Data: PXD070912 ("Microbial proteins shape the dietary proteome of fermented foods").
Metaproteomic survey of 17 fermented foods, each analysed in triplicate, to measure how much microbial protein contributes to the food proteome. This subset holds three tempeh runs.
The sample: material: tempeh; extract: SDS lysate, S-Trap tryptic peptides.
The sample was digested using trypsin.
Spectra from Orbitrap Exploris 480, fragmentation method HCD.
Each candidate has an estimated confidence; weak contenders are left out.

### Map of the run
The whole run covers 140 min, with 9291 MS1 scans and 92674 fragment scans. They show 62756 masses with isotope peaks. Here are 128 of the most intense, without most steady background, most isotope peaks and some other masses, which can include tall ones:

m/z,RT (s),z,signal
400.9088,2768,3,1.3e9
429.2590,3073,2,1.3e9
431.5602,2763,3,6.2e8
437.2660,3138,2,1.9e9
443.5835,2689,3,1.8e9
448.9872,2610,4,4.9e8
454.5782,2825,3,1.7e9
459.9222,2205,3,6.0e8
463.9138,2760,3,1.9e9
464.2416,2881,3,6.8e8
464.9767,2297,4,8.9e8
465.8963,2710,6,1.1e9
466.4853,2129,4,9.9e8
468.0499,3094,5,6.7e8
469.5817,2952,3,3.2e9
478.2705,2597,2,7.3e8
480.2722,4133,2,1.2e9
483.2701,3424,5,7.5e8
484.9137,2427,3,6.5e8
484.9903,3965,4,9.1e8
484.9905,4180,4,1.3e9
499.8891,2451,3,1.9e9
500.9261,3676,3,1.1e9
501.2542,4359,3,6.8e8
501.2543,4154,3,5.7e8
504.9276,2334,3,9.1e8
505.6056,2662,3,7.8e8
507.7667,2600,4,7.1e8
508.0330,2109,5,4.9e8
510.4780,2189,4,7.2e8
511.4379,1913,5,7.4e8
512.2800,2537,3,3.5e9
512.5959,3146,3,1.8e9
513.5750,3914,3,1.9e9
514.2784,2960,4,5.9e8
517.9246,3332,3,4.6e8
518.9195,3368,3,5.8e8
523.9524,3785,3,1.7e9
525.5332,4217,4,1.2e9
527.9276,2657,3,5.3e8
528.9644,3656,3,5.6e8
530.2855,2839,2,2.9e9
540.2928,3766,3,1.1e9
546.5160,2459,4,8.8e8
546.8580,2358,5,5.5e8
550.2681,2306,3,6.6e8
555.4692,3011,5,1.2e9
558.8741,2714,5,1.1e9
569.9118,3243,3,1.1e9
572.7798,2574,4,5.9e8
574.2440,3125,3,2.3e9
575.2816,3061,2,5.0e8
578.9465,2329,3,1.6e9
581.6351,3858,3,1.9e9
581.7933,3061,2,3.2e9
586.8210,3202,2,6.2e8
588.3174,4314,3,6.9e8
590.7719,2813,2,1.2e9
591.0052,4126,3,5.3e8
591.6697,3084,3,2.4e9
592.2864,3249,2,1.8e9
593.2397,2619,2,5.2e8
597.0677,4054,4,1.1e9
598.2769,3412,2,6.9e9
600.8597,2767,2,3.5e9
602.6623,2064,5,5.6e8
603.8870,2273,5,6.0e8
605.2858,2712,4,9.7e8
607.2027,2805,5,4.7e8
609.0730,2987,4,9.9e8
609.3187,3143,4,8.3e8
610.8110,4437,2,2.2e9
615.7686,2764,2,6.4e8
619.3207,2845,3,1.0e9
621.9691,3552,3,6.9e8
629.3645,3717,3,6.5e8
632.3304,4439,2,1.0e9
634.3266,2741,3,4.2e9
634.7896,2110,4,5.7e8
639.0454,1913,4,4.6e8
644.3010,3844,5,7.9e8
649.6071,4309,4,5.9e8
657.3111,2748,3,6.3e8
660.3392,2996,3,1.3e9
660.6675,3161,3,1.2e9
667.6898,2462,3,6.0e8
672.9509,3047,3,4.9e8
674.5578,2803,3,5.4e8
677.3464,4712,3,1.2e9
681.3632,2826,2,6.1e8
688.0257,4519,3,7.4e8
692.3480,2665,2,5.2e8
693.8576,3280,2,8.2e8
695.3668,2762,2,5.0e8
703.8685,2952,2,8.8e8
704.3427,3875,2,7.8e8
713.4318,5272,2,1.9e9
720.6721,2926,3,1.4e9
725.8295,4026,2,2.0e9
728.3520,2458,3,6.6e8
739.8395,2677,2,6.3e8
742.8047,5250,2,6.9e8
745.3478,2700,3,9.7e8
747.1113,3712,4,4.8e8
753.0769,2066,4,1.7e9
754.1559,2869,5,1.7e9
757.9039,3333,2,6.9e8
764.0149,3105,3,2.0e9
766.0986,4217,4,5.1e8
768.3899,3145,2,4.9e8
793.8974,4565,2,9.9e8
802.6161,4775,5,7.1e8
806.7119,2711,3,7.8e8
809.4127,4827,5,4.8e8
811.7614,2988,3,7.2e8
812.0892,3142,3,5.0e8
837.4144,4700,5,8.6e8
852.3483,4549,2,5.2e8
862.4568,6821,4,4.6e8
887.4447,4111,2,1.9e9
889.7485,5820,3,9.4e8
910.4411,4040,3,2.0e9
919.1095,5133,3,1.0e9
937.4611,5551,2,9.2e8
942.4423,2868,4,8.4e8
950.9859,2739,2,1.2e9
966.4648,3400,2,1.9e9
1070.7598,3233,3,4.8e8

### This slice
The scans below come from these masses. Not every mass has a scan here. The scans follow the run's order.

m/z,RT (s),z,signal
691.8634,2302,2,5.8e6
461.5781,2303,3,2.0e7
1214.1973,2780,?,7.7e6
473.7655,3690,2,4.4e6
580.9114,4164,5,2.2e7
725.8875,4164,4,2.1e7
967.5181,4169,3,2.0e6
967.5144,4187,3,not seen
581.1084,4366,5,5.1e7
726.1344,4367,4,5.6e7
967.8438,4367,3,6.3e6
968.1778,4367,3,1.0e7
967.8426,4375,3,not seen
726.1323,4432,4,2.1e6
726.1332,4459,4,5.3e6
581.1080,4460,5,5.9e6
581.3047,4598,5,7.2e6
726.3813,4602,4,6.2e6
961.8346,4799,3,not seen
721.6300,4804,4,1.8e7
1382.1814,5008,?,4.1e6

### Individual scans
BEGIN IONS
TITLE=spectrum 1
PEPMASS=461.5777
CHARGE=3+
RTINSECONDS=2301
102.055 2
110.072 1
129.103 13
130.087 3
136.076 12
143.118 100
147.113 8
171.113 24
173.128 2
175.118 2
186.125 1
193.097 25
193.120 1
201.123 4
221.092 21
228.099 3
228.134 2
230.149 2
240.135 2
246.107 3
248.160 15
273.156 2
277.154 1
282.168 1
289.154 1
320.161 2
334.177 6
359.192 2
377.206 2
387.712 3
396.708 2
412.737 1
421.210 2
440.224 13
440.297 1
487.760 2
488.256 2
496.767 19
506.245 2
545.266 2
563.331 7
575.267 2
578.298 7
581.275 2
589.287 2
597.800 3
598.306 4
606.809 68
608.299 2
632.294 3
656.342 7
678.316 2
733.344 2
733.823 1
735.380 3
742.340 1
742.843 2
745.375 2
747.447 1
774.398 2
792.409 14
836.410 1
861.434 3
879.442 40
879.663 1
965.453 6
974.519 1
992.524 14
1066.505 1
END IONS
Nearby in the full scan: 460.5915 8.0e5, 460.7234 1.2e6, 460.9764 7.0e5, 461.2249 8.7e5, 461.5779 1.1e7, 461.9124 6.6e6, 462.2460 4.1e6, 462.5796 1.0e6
Best hit: AVGYLSGKTEETK
Probability correct: 99%
Ion assignments: y1 (147.11); y2 (248.16); y3 (377.21); y4 (506.25); y7 (792.41); y7(2+) (396.71); y8 (879.44); y8(2+) (440.22); y9 (992.52); y9(2+) (496.77); y10(2+) (578.30); y11(2+) (606.81); y12(2+) (656.34); b2 (171.11); b3 (228.13); y1-H2O (129.10); y1-NH3 (130.09); y2-H2O (230.15); y3-H2O (359.19); y5-H2O (589.29); y7-H2O (774.40); y8-H2O (861.43); y9-H2O (974.52); y9-H2O(2+) (487.76); y9-NH3(2+) (488.26); y11-H2O(2+) (597.80); a2 (143.12); internal LS-CO (173.13); internal GK (186.13); internal GY-CO (193.10); internal LS (201.12); internal GY (221.09); internal SGK (273.16); internal YL (277.15); internal VGY (320.16); internal GYL (334.18); internal GYLS (421.21); immonium E (102.06); immonium Y (136.08); y11-H2O(2+)+i (598.31)

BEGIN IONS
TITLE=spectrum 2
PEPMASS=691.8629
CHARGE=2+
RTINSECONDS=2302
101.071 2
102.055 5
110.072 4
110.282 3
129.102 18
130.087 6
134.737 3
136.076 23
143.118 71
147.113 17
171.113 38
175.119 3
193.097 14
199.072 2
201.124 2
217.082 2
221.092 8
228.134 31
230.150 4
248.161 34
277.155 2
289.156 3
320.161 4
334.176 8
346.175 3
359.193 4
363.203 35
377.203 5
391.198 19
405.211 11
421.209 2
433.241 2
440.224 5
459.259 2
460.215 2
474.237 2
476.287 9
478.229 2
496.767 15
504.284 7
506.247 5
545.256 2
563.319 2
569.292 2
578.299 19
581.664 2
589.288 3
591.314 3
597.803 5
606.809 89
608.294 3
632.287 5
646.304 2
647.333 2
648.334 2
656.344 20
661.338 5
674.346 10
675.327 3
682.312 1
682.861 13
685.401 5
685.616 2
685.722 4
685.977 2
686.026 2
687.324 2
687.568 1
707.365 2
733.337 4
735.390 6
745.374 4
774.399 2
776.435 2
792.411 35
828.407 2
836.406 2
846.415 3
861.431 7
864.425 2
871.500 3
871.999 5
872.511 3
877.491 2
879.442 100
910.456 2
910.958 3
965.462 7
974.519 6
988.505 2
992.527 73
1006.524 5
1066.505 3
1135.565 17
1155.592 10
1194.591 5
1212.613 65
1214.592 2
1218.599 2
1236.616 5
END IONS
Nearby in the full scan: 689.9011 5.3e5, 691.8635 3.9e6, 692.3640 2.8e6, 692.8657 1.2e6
The same neutral mass as scan 1, at another charge and at about the same time. The peaks in common include scan 1's y7, y8, y8(2+), y9, y9(2+), y10(2+), y11(2+) and y12(2+).
Best hit: AVGYLSGKTEETK
Probability correct: 99%
Ion assignments: y1 (147.11); y2 (248.16); y3 (377.20); y4 (506.25); y6 (735.39); y7 (792.41); y8 (879.44); y8(2+) (440.22); y9 (992.53); y9(2+) (496.77); y10 (1155.59); y10(2+) (578.30); y11 (1212.61); y11(2+) (606.81); y12(2+) (656.34); b2 (171.11); b3 (228.13); b4 (391.20); b5 (504.28); b6 (591.31); b7 (648.33); b8 (776.44); b10 (1006.52); b11 (1135.57); b12 (1236.62); y1-H2O (129.10); y1-NH3 (130.09); y2-H2O (230.15); y3-H2O (359.19); y5-H2O (589.29); y7-H2O (774.40); y8-H2O (861.43); y9-H2O (974.52); y10-H2O(2+) (569.29); y11-H2O (1194.59); y11-H2O(2+) (597.80); y12-H2O(2+) (647.33); b10-H2O (988.51); b12-H2O (1218.60); a2 (143.12); a4 (363.20); a5 (476.29); a6 (563.32); prec-H2O(2+) (682.86); internal GY-CO (193.10); internal LS (201.12); internal GY (221.09); internal YL (277.16); internal VGY (320.16); internal GYL (334.18); internal GYLS (421.21); immonium E (102.06); immonium Y (136.08)

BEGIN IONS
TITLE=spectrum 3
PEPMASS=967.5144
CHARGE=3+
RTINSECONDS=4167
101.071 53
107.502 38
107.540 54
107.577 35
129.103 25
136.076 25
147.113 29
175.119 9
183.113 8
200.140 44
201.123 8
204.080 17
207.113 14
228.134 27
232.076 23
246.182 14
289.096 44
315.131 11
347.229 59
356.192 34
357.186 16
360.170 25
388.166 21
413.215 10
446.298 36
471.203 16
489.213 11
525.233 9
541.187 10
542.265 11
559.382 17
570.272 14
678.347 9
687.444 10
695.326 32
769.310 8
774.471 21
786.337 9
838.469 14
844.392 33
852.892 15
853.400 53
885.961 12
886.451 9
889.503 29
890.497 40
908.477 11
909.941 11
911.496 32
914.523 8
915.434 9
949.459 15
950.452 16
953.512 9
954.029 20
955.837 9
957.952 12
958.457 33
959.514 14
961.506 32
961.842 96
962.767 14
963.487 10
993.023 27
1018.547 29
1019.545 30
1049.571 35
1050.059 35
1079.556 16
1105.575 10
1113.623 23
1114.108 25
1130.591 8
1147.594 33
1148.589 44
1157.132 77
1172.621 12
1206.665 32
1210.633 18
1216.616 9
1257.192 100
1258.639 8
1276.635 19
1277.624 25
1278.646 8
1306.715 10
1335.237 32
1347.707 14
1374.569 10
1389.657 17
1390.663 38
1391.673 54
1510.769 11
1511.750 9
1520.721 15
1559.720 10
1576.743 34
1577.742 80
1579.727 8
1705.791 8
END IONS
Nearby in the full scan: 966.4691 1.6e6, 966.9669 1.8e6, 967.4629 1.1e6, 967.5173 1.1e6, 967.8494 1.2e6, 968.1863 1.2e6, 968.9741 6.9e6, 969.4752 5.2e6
Best hit: C(+57.02)AGVTVSKLTLNRNGLHLPSYSPYPR
Probability correct: 90%
Ion assignments: y1 (175.12); y9 (1079.56); y10 (1216.62); y15(2+) (885.96); y17(2+) (993.02); y18(2+) (1049.57); y19(2+) (1113.62); y20(2+) (1157.13); y21(2+) (1206.67); y22(2+) (1257.19); y23(2+) (1306.72); y24(2+) (1335.24); y24(3+) (890.50); b2 (232.08); b3 (289.10); b4 (388.17); b5 (489.21); b17(2+) (911.50); b5-H2O (471.20); b6-H2O (570.27); b18-NH3(2+) (959.51); a2 (204.08); a4 (360.17); prec-H2O(3+) (961.51); prec-NH3(3+) (961.84); immonium Y (136.08)
Apparently also in the isolation window: NLQGENEEEDSGAIVTVK, 2+, precursor 966.46. Ions: y1 (147.11); b2 (228.13); y2 (246.18); y3 (347.23); b3 (356.19); b4 (413.22); y4 (446.30); y5 (559.38); y7 (687.44); y8 (774.47); y9 (889.50); y10 (1018.55); y11 (1147.59); y12 (1276.64); y15 (1576.74)

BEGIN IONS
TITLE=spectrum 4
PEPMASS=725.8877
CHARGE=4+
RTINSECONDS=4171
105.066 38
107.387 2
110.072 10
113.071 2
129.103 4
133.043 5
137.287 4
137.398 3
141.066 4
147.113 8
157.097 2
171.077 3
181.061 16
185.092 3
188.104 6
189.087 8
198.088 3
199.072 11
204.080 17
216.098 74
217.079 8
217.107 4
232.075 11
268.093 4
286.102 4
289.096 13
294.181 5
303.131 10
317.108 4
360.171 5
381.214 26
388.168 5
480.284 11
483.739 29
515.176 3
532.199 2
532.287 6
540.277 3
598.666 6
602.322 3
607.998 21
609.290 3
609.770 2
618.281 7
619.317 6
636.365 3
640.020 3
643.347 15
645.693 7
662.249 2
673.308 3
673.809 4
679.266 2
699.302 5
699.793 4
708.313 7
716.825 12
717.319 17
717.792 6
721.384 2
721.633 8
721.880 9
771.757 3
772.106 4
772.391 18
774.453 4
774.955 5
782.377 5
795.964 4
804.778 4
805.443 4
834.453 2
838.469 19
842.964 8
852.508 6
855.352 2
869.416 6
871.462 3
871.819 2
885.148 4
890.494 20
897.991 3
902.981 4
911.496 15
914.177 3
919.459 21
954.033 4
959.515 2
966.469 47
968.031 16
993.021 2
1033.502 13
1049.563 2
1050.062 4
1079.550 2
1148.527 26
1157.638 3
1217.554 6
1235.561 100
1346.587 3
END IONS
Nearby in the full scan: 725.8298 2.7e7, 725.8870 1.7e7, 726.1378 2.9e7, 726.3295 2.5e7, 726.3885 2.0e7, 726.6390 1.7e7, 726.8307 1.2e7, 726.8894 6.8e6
Same neutral mass as scan 3, at another charge and at about the same time. Recurring here: scan 3's b2, b3, b4, b17(2+), y9, y17(2+), y18(2+) and y24(3+).
Best hit: C(+57.02)AGVTVSKLTLNRNGLHLPSYSPYPR
Probability correct: 99%
Ion assignments: y4 (532.29); y5 (619.32); y6 (782.38); y7 (869.42); y8 (966.47); y8(2+) (483.74); y9 (1079.55); y9(2+) (540.28); y17(2+) (993.02); y18(2+) (1049.56); y20(3+) (771.76); y21(3+) (804.78); y22(3+) (838.47); y24(3+) (890.49); y25(3+) (914.18); b2 (232.08); b3 (289.10); b4 (388.17); b16(2+) (842.96); b17(2+) (911.50); b17(3+) (608.00); b18(2+) (968.03); b18(3+) (645.69); b16-NH3(2+) (834.45); b17-NH3(2+) (902.98); b18-NH3(2+) (959.52); a1 (133.04); a2 (204.08); a4 (360.17); prec-H2O(4+) (721.38); prec-NH3(4+) (721.63); immonium H (110.07); prec-NH3(4+)+i (721.88); y18(2+)+i (1050.06)
Apparently also in the isolation window: SQSDNFEYVSFK, 2+, precursor 725.83. Ions: y1 (147.11); b2 (216.10); y2 (294.18); b3 (303.13); y3 (381.21); y4 (480.28); b5 (532.20); y5 (643.35); b6 (679.27); y6 (772.39); y7 (919.46); y8 (1033.50); y9 (1148.53); y10 (1235.56)

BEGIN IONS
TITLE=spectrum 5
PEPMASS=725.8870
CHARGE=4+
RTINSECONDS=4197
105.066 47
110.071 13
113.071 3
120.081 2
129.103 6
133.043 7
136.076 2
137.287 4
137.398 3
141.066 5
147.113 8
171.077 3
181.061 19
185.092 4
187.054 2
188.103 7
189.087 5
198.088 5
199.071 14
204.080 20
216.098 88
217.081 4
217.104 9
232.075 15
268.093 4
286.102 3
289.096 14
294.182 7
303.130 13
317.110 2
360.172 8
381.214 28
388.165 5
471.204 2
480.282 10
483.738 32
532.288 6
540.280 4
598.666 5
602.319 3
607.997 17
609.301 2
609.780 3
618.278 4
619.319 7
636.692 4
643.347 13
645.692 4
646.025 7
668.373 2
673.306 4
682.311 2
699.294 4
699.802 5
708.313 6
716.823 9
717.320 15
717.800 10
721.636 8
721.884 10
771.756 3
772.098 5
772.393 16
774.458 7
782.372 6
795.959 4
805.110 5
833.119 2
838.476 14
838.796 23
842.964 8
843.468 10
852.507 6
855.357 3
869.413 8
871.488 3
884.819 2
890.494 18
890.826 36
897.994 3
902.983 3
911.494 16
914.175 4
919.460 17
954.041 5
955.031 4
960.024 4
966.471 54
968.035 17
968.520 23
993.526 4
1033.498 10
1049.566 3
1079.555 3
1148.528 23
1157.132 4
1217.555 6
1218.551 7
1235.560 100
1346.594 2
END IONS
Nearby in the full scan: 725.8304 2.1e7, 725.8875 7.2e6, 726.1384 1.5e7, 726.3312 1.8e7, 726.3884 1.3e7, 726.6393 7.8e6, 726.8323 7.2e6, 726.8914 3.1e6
The same neutral mass as scan 3, at another charge and at about the same time. Recurring here: that scan's b2, b3, b4, b17(2+), y9, y18(2+), y20(2+) and y24(3+).
Best hit: C(+57.02)AGVTVSKLTLNRNGLHLPSYSPYPR
Probability correct: 99%
Ion assignments: y4 (532.29); y5 (619.32); y7 (869.41); y8 (966.47); y8(2+) (483.74); y9 (1079.56); y9(2+) (540.28); y18(2+) (1049.57); y20(2+) (1157.13); y20(3+) (771.76); y23(3+) (871.49); y24(3+) (890.49); y25(3+) (914.18); b2 (232.08); b3 (289.10); b4 (388.17); b16(2+) (842.96); b17(2+) (911.49); b17(3+) (608.00); b18(2+) (968.04); b18(3+) (645.69); b5-H2O (471.20); b17-NH3(2+) (902.98); a1 (133.04); a2 (204.08); a4 (360.17); prec-NH3(4+) (721.64); immonium H (110.07); immonium Y (136.08); b18(3+)+i (646.03); prec-NH3(4+)+i (721.88); b16(2+)+i (843.47); y24(3+)+i (890.83)
Apparently also in the isolation window: SQSDNFEYVSFK, 2+, precursor 725.83. Ions: y1 (147.11); b2 (216.10); y2 (294.18); b3 (303.13); y3 (381.21); y4 (480.28); y5 (643.35); y6 (772.39); y7 (919.46); y8 (1033.50); y9 (1148.53); y10 (1235.56)

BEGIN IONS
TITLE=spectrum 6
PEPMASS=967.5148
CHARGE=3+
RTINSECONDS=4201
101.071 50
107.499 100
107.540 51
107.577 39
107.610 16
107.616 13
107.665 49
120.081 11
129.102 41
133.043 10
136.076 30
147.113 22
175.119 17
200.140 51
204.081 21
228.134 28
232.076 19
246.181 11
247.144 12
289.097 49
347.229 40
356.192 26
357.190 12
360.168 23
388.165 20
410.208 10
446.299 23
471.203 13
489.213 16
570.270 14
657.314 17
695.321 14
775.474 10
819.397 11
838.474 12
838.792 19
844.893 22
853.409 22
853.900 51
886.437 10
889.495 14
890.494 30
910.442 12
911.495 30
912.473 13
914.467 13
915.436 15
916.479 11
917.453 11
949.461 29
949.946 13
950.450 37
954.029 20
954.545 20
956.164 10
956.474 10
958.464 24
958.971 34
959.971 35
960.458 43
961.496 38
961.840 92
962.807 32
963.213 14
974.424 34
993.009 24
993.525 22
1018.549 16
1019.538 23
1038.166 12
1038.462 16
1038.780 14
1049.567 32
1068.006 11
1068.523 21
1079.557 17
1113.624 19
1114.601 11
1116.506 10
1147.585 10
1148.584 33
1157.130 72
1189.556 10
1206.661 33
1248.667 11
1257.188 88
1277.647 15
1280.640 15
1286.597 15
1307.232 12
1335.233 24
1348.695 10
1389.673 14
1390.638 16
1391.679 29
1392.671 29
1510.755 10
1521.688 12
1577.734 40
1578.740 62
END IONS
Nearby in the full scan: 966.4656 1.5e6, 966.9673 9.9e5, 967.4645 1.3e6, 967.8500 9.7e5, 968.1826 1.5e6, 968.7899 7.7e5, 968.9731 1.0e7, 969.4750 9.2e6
Same neutral mass as scan 4, in a different charge state and at about the same time. Shared peaks include scan 4's b2, b3, b4, b17(2+), y9, y18(2+) and y24(3+).
Best hit: C(+57.02)AGVTVSKLTLNRNGLHLPSYSPYPR
Probability correct: 90%
Ion assignments: y1 (175.12); y9 (1079.56); y18(2+) (1049.57); y19(2+) (1113.62); y20(2+) (1157.13); y21(2+) (1206.66); y22(2+) (1257.19); y24(2+) (1335.23); y24(3+) (890.49); b2 (232.08); b3 (289.10); b4 (388.17); b5 (489.21); b17(2+) (911.50); y22-NH3(2+) (1248.67); b5-H2O (471.20); b6-H2O (570.27); a1 (133.04); a2 (204.08); a4 (360.17); prec-NH3(3+) (961.84); immonium Y (136.08)
Apparently also in the isolation window: NLQGENEEEDSGAIVTVK, 2+, precursor 966.46. Ions: y1 (147.11); b2 (228.13); y2 (246.18); y3 (347.23); b3 (356.19); y4 (446.30); y9 (889.50); y10 (1018.55); y11 (1147.59)

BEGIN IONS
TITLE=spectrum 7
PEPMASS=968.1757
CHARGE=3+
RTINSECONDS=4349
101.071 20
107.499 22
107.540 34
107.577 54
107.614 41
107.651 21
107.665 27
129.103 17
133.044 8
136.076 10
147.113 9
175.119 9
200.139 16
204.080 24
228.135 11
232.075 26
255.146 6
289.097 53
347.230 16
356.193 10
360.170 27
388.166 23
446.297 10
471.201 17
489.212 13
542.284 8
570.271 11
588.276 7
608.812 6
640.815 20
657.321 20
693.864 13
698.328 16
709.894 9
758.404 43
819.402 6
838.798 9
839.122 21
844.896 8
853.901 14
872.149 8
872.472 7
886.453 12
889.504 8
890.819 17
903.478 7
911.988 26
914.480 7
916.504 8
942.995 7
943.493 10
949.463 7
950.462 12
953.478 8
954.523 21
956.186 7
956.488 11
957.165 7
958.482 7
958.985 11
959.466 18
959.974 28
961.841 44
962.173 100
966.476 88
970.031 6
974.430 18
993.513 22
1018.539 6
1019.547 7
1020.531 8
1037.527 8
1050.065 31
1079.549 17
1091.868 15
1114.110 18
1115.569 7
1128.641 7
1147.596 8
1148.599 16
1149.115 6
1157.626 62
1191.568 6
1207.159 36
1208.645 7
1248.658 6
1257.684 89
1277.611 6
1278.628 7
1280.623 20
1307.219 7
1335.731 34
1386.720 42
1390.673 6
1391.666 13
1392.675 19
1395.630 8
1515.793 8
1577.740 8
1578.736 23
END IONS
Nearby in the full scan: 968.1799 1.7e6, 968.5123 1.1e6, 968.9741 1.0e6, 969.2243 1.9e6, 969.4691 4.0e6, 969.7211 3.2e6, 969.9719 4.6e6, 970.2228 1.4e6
Best hit: C(+57.02)AGVTVSKLTLNRN(+0.98)GLHLPSYSPYPR selected as M+1
Probability correct: 90%
Ion assignments: y1 (175.12); y8 (966.48); y9 (1079.55); y10(2+) (608.81); y12 (1386.72); y12(2+) (693.86); y15(2+) (886.45); y16(2+) (943.00); y17(2+) (993.51); y18(2+) (1050.07); y19(2+) (1114.11); y20(2+) (1157.63); y21(2+) (1207.16); y22(2+) (1257.68); y23(2+) (1307.22); y24(2+) (1335.73); y24(3+) (890.82); b2 (232.08); b3 (289.10); b4 (388.17); b5 (489.21); b6 (588.28); b9 (916.50); b14 (1515.79); b14(2+) (758.40); b17(2+) (911.99); y2-NH3 (255.15); y20-NH3(2+) (1149.12); b5-H2O (471.20); b6-H2O (570.27); b17-NH3(2+) (903.48); a1 (133.04); a2 (204.08); a4 (360.17); prec-H2O(3+) (961.84); prec-NH3(3+) (962.17); internal LN-CO (200.14); internal LN (228.14); immonium Y (136.08); y16(2+)+i (943.49)

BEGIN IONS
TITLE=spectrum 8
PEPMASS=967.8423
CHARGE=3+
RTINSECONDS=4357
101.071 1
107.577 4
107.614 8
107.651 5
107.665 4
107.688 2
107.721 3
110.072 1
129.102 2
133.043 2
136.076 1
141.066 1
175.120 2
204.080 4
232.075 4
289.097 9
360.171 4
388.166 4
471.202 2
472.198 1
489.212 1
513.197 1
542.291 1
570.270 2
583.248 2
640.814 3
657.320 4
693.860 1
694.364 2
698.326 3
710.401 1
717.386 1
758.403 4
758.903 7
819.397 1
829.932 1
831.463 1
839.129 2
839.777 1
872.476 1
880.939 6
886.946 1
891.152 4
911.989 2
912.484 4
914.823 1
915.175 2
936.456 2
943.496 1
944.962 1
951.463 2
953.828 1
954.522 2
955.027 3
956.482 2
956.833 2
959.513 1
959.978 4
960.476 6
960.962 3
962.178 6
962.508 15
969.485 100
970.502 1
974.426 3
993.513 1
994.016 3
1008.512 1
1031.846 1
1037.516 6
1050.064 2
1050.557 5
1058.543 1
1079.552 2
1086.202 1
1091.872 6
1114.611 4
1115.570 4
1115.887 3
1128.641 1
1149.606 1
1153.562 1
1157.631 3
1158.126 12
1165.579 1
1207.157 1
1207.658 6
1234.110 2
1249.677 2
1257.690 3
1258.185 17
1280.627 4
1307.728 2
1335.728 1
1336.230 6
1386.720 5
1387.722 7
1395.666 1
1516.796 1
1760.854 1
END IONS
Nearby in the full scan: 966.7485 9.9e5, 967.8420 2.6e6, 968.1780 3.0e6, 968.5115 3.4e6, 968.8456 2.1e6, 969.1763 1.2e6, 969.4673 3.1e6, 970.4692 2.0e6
Against scan 6, the neutral mass is about 0.98 Da heavier. Shared peaks include that scan's b2, b3, b4, b5, y1 and y9. Moved by the same mass, divided by the ion's charge: that scan's b17(2+) to 911.99, y18(2+) to 1050.06, y20(2+) to 1157.63, y21(2+) to 1207.16, y22(2+) to 1257.69.
Best hit: C(+57.02)AGVTVSKLTLNRN(+0.98)GLHLPSYSPYPR
Probability correct: 85%
Ion assignments: y1 (175.12); y9 (1079.55); y12 (1386.72); y12(2+) (693.86); y17(2+) (993.51); y18(2+) (1050.06); y20(2+) (1157.63); y21(2+) (1207.16); y22(2+) (1257.69); y24(2+) (1335.73); b2 (232.08); b3 (289.10); b4 (388.17); b5 (489.21); b14(2+) (758.40); b17(2+) (911.99); b5-H2O (471.20); b6-H2O (570.27); b18-H2O(2+) (959.51); a1 (133.04); a2 (204.08); a4 (360.17); prec-NH3(3+) (962.18); immonium H (110.07); immonium Y (136.08); y12(2+)+i (694.36); b14(2+)+i (758.90); b17(2+)+i (912.48); prec-NH3(3+)+i (962.51); y12+i (1387.72)

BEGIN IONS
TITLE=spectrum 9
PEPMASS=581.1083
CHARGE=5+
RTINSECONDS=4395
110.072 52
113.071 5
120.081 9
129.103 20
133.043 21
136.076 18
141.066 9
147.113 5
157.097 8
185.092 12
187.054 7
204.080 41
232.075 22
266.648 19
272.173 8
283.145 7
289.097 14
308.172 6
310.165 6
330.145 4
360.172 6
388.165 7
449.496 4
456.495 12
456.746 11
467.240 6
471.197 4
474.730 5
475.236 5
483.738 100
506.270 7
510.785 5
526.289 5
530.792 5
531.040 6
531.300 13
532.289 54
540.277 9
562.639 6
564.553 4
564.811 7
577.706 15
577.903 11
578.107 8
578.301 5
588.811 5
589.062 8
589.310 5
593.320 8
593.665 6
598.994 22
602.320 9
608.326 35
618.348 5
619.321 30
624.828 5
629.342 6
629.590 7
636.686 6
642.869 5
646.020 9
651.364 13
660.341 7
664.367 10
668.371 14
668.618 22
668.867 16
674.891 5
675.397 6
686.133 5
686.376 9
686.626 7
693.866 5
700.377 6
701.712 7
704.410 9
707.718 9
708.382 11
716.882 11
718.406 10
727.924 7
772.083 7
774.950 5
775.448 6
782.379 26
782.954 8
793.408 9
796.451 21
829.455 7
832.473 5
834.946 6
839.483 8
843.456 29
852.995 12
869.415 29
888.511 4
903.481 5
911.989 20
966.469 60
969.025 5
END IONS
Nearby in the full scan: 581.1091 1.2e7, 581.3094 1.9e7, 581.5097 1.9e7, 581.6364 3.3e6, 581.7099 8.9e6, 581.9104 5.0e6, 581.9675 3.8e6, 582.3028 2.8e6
Same neutral mass as scan 8, at another charge. Recurring here: scan 8's b2, b3, b4, b17(2+) and y12(2+).
Best hit: C(+57.02)AGVTVSKLTLNRN(+0.98)GLHLPSYSPYPR
Probability correct: 85%
Lower-ranked matches: C(+57.02)AGVTVSKLTLN(+0.98)RNGLHLPSYSPYPR (10%)
Ion assignments, assuming the first: y2 (272.17); y4 (532.29); y4(2+) (266.65); y5 (619.32); y5(2+) (310.17); y6 (782.38); y7 (869.42); y8 (966.47); y8(2+) (483.74); y9(2+) (540.28); y12(2+) (693.87); y18(3+) (700.38); y20(3+) (772.08); b2 (232.08); b3 (289.10); b4 (388.17); b16(2+) (843.46); b16(3+) (562.64); b17(2+) (911.99); b17(3+) (608.33); b18(3+) (646.02); y8-H2O(2+) (474.73); b16-NH3(2+) (834.95); a1 (133.04); a2 (204.08); a4 (360.17); prec-NH3(5+) (577.71); internal GV-CO (129.10); internal GV (157.10); internal PS (185.09); internal GLH (308.17); immonium H (110.07); immonium Y (136.08); y8-H2O(2+)+i (475.24); prec-NH3(5+)+i (577.90); prec-NH3(5+)+2i (578.11)

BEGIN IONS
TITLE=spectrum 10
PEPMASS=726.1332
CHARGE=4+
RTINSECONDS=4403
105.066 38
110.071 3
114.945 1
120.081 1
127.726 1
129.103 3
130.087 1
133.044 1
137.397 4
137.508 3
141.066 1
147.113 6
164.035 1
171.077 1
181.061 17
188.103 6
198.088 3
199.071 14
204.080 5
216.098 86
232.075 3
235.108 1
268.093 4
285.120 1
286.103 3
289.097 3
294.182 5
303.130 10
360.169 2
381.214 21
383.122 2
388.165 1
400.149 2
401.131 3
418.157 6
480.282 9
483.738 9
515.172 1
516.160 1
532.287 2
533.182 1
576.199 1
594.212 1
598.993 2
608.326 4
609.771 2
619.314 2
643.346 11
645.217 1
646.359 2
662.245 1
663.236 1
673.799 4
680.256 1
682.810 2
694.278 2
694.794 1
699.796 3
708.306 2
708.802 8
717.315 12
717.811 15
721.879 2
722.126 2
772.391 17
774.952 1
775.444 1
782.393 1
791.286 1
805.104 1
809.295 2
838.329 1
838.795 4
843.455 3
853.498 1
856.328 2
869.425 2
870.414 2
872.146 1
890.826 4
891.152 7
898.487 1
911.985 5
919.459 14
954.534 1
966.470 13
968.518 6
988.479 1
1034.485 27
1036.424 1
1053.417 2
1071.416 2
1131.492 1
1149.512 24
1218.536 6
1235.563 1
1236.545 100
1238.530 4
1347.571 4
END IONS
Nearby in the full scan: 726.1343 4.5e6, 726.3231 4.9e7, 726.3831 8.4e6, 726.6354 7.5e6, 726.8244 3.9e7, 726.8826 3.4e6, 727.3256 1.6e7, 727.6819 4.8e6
Same neutral mass as scan 8, in a different charge state. Shared peaks include that scan's b2, b3, b4 and b17(2+).
Best hit: C(+57.02)AGVTVSKLTLNRN(+0.98)GLHLPSYSPYPR
Probability correct: 75%
Lower-ranked matches: C(+57.02)AGVTVSKLTLN(+0.98)RNGLHLPSYSPYPR (15%)
Ion assignments, assuming the first: y4 (532.29); y5 (619.31); y6 (782.39); y7 (869.43); y8 (966.47); y8(2+) (483.74); y21(3+) (805.10); y22(3+) (838.80); y24(3+) (890.83); b2 (232.08); b3 (289.10); b4 (388.17); b16(2+) (843.46); b17(2+) (911.99); b17(3+) (608.33); b18(2+) (968.52); b9-H2O (898.49); a1 (133.04); a2 (204.08); a4 (360.17); prec-NH3(4+) (721.88); immonium H (110.07); prec-NH3(4+)+i (722.13)

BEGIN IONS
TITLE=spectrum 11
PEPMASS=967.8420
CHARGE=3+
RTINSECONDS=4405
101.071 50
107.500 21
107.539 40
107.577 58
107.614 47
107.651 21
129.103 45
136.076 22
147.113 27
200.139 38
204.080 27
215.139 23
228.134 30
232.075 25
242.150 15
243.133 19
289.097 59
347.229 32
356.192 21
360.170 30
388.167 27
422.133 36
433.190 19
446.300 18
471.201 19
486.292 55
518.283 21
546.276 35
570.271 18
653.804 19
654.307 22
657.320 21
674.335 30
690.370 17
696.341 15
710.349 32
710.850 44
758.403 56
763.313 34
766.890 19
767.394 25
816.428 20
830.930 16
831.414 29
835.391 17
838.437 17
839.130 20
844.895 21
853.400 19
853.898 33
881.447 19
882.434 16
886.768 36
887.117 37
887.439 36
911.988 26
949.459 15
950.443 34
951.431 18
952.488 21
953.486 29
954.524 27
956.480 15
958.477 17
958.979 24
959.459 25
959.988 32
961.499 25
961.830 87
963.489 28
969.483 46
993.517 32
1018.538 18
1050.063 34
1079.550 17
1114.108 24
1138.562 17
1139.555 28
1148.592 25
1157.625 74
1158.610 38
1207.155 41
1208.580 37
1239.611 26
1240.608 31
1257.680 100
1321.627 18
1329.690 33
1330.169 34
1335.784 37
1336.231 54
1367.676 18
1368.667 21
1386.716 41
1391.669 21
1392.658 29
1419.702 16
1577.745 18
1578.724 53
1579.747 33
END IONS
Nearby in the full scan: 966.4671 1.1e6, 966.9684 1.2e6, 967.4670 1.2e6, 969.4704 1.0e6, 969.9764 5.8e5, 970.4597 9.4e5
Same precursor as scan 8. The peaks in common include that scan's b17(2+), y9, y12, y17(2+), y18(2+), y20(2+), y21(2+) and y22(2+).
Best hit: C(+57.02)AGVTVSKLTLNRN(+0.98)GLHLPSYSPYPR
Probability correct: 85%
Ion assignments: y9 (1079.55); y11 (1329.69); y12 (1386.72); y17(2+) (993.52); y18(2+) (1050.06); y19(2+) (1114.11); y20(2+) (1157.63); y21(2+) (1207.16); y22(2+) (1257.68); b2 (232.08); b3 (289.10); b4 (388.17); b14(2+) (758.40); b17(2+) (911.99); y8-NH3 (949.46); b5-H2O (471.20); b6-H2O (570.27); a2 (204.08); a4 (360.17); prec-H2O(3+) (961.83); internal AGV (228.13); immonium Y (136.08)

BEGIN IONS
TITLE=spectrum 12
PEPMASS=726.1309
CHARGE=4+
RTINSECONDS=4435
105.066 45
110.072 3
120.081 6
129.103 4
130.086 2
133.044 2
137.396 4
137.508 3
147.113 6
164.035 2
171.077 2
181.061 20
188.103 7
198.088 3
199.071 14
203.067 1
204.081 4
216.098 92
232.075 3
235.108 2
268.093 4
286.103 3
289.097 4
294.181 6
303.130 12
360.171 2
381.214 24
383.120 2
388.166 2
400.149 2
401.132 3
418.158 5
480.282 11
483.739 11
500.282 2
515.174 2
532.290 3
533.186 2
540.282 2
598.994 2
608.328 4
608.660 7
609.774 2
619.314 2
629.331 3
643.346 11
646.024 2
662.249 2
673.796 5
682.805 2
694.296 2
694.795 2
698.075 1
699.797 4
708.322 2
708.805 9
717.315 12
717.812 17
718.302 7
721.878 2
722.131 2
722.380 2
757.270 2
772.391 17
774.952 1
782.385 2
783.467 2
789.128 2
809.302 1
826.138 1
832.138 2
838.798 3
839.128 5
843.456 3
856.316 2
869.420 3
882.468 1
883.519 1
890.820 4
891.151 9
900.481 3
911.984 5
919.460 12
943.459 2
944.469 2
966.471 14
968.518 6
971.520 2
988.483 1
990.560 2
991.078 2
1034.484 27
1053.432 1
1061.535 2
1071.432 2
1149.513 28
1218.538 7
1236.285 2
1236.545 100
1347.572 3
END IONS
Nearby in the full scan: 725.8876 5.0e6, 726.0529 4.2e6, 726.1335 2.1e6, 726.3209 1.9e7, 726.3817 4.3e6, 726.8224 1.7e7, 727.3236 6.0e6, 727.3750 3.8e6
Same neutral mass as scan 11, at another charge. The peaks in common include that scan's b2, b3, b4 and b17(2+).
Best hit: C(+57.02)AGVTVSKLTLNRN(+0.98)GLHLPSYSPYPR
Probability correct: 65%
Lower-ranked matches: C(+57.02)AGVTVSKLTLN(+0.98)RNGLHLPSYSPYPR (10%)
Ion assignments, assuming the first: y4 (532.29); y6 (782.39); y7 (869.42); y8 (966.47); y8(2+) (483.74); y9(2+) (540.28); y22(3+) (838.80); y24(3+) (890.82); b2 (232.08); b3 (289.10); b4 (388.17); b16(2+) (843.46); b17(2+) (911.98); b17(3+) (608.33); b18(3+) (646.02); y9-H2O (1061.54); a1 (133.04); a2 (204.08); a4 (360.17); prec-NH3(4+) (721.88); immonium H (110.07); b17(3+)+i (608.66); prec-NH3(4+)+i (722.13); prec-NH3(4+)+2i (722.38); y22(3+)+i (839.13); y24(3+)+i (891.15)

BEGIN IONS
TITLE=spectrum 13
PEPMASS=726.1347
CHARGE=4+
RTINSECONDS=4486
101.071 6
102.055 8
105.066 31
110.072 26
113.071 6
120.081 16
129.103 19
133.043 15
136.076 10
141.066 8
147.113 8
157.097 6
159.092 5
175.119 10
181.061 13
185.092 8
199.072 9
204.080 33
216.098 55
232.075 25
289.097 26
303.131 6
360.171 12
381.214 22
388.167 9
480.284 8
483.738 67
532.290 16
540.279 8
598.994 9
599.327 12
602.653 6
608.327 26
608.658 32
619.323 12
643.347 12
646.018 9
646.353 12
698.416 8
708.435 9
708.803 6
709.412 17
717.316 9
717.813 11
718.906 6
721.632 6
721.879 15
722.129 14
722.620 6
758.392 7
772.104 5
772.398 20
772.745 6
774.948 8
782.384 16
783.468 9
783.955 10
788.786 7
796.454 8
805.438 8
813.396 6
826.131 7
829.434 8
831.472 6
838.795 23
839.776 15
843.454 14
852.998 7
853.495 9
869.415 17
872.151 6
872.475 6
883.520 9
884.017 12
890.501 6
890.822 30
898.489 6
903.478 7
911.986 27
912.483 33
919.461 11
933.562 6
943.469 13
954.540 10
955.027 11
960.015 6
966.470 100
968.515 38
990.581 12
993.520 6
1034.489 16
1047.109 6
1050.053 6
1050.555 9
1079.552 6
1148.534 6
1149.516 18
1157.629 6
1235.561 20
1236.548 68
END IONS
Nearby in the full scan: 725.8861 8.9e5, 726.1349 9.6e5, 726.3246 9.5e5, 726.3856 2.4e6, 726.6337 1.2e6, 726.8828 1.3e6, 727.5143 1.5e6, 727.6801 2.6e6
The same neutral mass as scan 9, at another charge, but 2 min later. Recurring here: that scan's b18(3+), y4, y5, y6, y7, y8, y8(2+) and y9(2+).
Best hit: C(+57.02)AGVTVSKLTLNRN(+0.98)GLHLPSYSPYPR
Probability correct: 90%
Lower-ranked matches: C(+57.02)AGVTVSKLTLN(+0.98)RNGLHLPSYSPYPR (5%)
Ion assignments, assuming the first: y1 (175.12); y4 (532.29); y5 (619.32); y6 (782.38); y7 (869.42); y8 (966.47); y8(2+) (483.74); y9 (1079.55); y9(2+) (540.28); y14(2+) (829.43); y17(2+) (993.52); y18(2+) (1050.05); y20(2+) (1157.63); y22(3+) (838.80); y24(3+) (890.82); b2 (232.08); b3 (289.10); b4 (388.17); b14(2+) (758.39); b16(2+) (843.45); b17(2+) (911.99); b17(3+) (608.33); b18(2+) (968.52); b18(3+) (646.02); b9-H2O (898.49); b17-NH3(2+) (903.48); b18-NH3(2+) (960.02); a1 (133.04); a2 (204.08); a4 (360.17); prec-H2O(4+) (721.63); prec-NH3(4+) (721.88); internal GV-CO (129.10); internal GV (157.10); internal PS (185.09); immonium H (110.07); immonium Y (136.08); b17(3+)+i (608.66); b18(3+)+i (646.35); prec-NH3(4+)+i (722.13); b17(2+)+i (912.48); y18(2+)+i (1050.56)

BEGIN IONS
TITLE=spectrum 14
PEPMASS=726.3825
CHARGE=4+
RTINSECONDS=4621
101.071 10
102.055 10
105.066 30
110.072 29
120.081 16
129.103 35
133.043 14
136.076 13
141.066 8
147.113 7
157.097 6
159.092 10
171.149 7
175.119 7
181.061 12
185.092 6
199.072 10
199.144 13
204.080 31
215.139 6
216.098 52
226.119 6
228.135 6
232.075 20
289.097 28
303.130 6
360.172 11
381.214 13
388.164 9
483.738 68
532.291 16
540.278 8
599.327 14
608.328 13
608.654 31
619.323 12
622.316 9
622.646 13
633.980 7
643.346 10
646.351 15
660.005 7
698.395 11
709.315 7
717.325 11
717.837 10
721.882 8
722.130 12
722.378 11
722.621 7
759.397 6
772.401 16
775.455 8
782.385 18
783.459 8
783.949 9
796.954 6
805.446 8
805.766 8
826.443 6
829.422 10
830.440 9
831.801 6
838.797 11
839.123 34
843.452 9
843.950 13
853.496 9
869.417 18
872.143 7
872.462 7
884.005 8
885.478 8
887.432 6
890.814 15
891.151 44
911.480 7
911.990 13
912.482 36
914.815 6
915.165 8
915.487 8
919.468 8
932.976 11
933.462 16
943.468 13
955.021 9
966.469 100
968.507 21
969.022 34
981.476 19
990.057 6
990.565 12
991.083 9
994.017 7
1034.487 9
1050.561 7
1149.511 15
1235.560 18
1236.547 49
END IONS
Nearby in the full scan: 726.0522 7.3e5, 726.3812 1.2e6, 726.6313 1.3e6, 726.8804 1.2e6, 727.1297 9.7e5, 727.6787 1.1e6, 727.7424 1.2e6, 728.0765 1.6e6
Relative to scan 13, this peptide measures about 0.99 Da heavier. Recurring here: that scan's y4, y5, y6, y7, y8, y8(2+), y9(2+) and y14(2+). Shifted by that mass, divided by the ion's charge: scan 13's b16(2+) to 843.95, b17(2+) to 912.48, b17(3+) to 608.65, b18(2+) to 969.02, b18(3+) to 646.35.
Best hit: C(+57.02)AGVTVSKLTLN(+0.98)RN(+0.98)GLHLPSYSPYPR
Probability correct: 95%
Ion assignments: y1 (175.12); y4 (532.29); y5 (619.32); y6 (782.39); y7 (869.42); y8 (966.47); y8(2+) (483.74); y9(2+) (540.28); y14(2+) (829.42); y16(2+) (943.47); y17(2+) (994.02); y18(2+) (1050.56); y20(3+) (772.40); y21(3+) (805.45); y22(3+) (839.12); y23(3+) (872.14); y24(3+) (891.15); y25(3+) (914.82); b2 (232.08); b3 (289.10); b4 (388.16); b16(2+) (843.95); b17(2+) (912.48); b17(3+) (608.65); b18(2+) (969.02); b18(3+) (646.35); a1 (133.04); a2 (204.08); a4 (360.17); prec-H2O(4+) (721.88); prec-NH3(4+) (722.13); internal GV-CO (129.10); internal GV (157.10); internal PS (185.09); internal LT (215.14); internal AGV (228.14); immonium H (110.07); immonium Y (136.08); prec-NH3(4+)+i (722.38)

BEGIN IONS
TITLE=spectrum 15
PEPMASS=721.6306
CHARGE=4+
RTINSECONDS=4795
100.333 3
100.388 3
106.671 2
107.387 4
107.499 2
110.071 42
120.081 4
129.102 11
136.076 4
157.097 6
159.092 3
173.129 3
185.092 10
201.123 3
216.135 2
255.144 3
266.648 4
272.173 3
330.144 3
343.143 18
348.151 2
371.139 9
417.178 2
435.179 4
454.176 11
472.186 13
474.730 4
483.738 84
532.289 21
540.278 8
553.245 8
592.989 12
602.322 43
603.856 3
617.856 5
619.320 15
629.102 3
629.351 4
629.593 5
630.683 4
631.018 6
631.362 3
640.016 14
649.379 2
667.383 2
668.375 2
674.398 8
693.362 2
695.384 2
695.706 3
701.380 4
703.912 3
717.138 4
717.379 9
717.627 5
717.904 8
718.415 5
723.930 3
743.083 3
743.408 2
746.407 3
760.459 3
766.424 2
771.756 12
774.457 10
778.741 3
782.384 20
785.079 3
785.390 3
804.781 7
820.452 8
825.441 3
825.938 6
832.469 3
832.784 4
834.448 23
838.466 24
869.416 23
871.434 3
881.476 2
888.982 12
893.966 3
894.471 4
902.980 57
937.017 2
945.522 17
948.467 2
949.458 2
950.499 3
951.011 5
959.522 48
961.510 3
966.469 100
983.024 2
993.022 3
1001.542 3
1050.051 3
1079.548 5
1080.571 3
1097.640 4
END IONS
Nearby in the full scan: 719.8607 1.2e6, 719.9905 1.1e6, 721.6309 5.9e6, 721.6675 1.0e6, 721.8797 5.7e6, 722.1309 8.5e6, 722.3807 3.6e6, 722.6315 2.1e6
Best hit: C(+39.99)AGVTVSKLTLNRNGLHLPSYSPYPR
Probability correct: 35%
Ion assignments: y2 (272.17); y4 (532.29); y4(2+) (266.65); y5 (619.32); y6 (782.38); y7 (869.42); y8 (966.47); y8(2+) (483.74); y9 (1079.55); y9(2+) (540.28); y17(2+) (993.02); y20(3+) (771.76); y21(3+) (804.78); y22(3+) (838.47); b4 (371.14); b5 (472.19); b16(2+) (834.45); b17(2+) (902.98); b17(3+) (602.32); b18(2+) (959.52); b18(3+) (640.02); b20(3+) (701.38); y2-NH3 (255.14); y8-H2O (948.47); y8-H2O(2+) (474.73); b5-H2O (454.18); b6-H2O (553.25); b16-H2O(2+) (825.44); b16-NH3(2+) (825.94); b17-H2O(2+) (893.97); b17-NH3(2+) (894.47); b18-NH3(2+) (951.01); a4 (343.14); prec-NH3(4+) (717.38); internal GV-CO (129.10); internal GV (157.10); internal VT-CO (173.13); internal PS (185.09); internal VT (201.12); internal SK (216.14); immonium H (110.07); immonium Y (136.08); prec-NH3(4+)+i (717.63)

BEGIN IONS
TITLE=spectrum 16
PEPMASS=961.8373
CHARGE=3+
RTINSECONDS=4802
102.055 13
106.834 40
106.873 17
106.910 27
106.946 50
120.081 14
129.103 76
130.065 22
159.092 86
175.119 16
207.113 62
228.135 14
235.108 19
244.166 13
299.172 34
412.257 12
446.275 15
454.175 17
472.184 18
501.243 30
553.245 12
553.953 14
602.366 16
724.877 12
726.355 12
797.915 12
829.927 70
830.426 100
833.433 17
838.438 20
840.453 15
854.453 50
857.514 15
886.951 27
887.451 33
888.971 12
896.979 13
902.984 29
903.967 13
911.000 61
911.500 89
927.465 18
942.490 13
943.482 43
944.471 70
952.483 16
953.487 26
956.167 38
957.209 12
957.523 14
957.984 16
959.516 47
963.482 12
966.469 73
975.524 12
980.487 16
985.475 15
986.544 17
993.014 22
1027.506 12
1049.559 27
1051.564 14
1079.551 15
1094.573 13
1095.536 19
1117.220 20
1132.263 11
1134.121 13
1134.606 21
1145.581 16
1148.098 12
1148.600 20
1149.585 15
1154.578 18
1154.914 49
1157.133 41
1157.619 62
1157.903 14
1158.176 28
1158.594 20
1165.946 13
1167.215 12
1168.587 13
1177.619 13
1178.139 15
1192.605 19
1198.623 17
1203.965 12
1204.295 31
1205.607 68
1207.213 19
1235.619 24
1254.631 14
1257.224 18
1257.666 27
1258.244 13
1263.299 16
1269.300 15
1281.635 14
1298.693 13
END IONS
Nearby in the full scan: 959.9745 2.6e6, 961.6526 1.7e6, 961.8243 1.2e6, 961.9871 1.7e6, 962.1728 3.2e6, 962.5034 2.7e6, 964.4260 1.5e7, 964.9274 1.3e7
Best hit: C(+39.99)AGVTVSKLTLNRNGLHLPSYSPYPR
Probability correct: 35%
Ion assignments: y1 (175.12); y8 (966.47); y9 (1079.55); y16(2+) (942.49); y17(2+) (993.01); y18(2+) (1049.56); y20(2+) (1157.13); b5 (472.18); b17(2+) (902.98); b18(2+) (959.52); b20(2+) (1051.56); y10-H2O (1198.62); y20-NH3(2+) (1148.60); b5-H2O (454.18); b6-H2O (553.25); prec-NH3(3+) (956.17)

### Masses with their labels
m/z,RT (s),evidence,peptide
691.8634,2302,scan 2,AVGYLSGKTEETK
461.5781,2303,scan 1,AVGYLSGKTEETK
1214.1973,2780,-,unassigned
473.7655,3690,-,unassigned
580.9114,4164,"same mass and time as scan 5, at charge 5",C(+57.02)AGVTVSKLTLNRNGLHLPSYSPYPR
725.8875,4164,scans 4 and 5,C(+57.02)AGVTVSKLTLNRNGLHLPSYSPYPR
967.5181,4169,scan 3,C(+57.02)AGVTVSKLTLNRNGLHLPSYSPYPR
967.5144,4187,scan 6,C(+57.02)AGVTVSKLTLNRNGLHLPSYSPYPR
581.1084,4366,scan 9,C(+57.02)AGVTVSKLTLNRN(+0.98)GLHLPSYSPYPR (site uncertain)
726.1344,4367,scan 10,C(+57.02)AGVTVSKLTLNRN(+0.98)GLHLPSYSPYPR (site uncertain)
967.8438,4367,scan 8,C(+57.02)AGVTVSKLTLNRN(+0.98)GLHLPSYSPYPR
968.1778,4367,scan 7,C(+57.02)AGVTVSKLTLNRN(+0.98)GLHLPSYSPYPR selected as M+1
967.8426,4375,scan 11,C(+57.02)AGVTVSKLTLNRN(+0.98)GLHLPSYSPYPR
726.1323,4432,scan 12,C(+57.02)AGVTVSKLTLNRN(+0.98)GLHLPSYSPYPR (uncertain)
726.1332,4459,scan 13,C(+57.02)AGVTVSKLTLNRN(+0.98)GLHLPSYSPYPR (site uncertain)
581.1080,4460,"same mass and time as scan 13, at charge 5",C(+57.02)AGVTVSKLTLNRN(+0.98)GLHLPSYSPYPR (site uncertain)
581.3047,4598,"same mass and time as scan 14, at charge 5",C(+57.02)AGVTVSKLTLN(+0.98)RN(+0.98)GLHLPSYSPYPR
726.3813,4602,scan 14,C(+57.02)AGVTVSKLTLN(+0.98)RN(+0.98)GLHLPSYSPYPR
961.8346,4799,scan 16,C(+39.99)AGVTVSKLTLNRNGLHLPSYSPYPR (only a guess)
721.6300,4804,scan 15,C(+39.99)AGVTVSKLTLNRNGLHLPSYSPYPR (only a guess)
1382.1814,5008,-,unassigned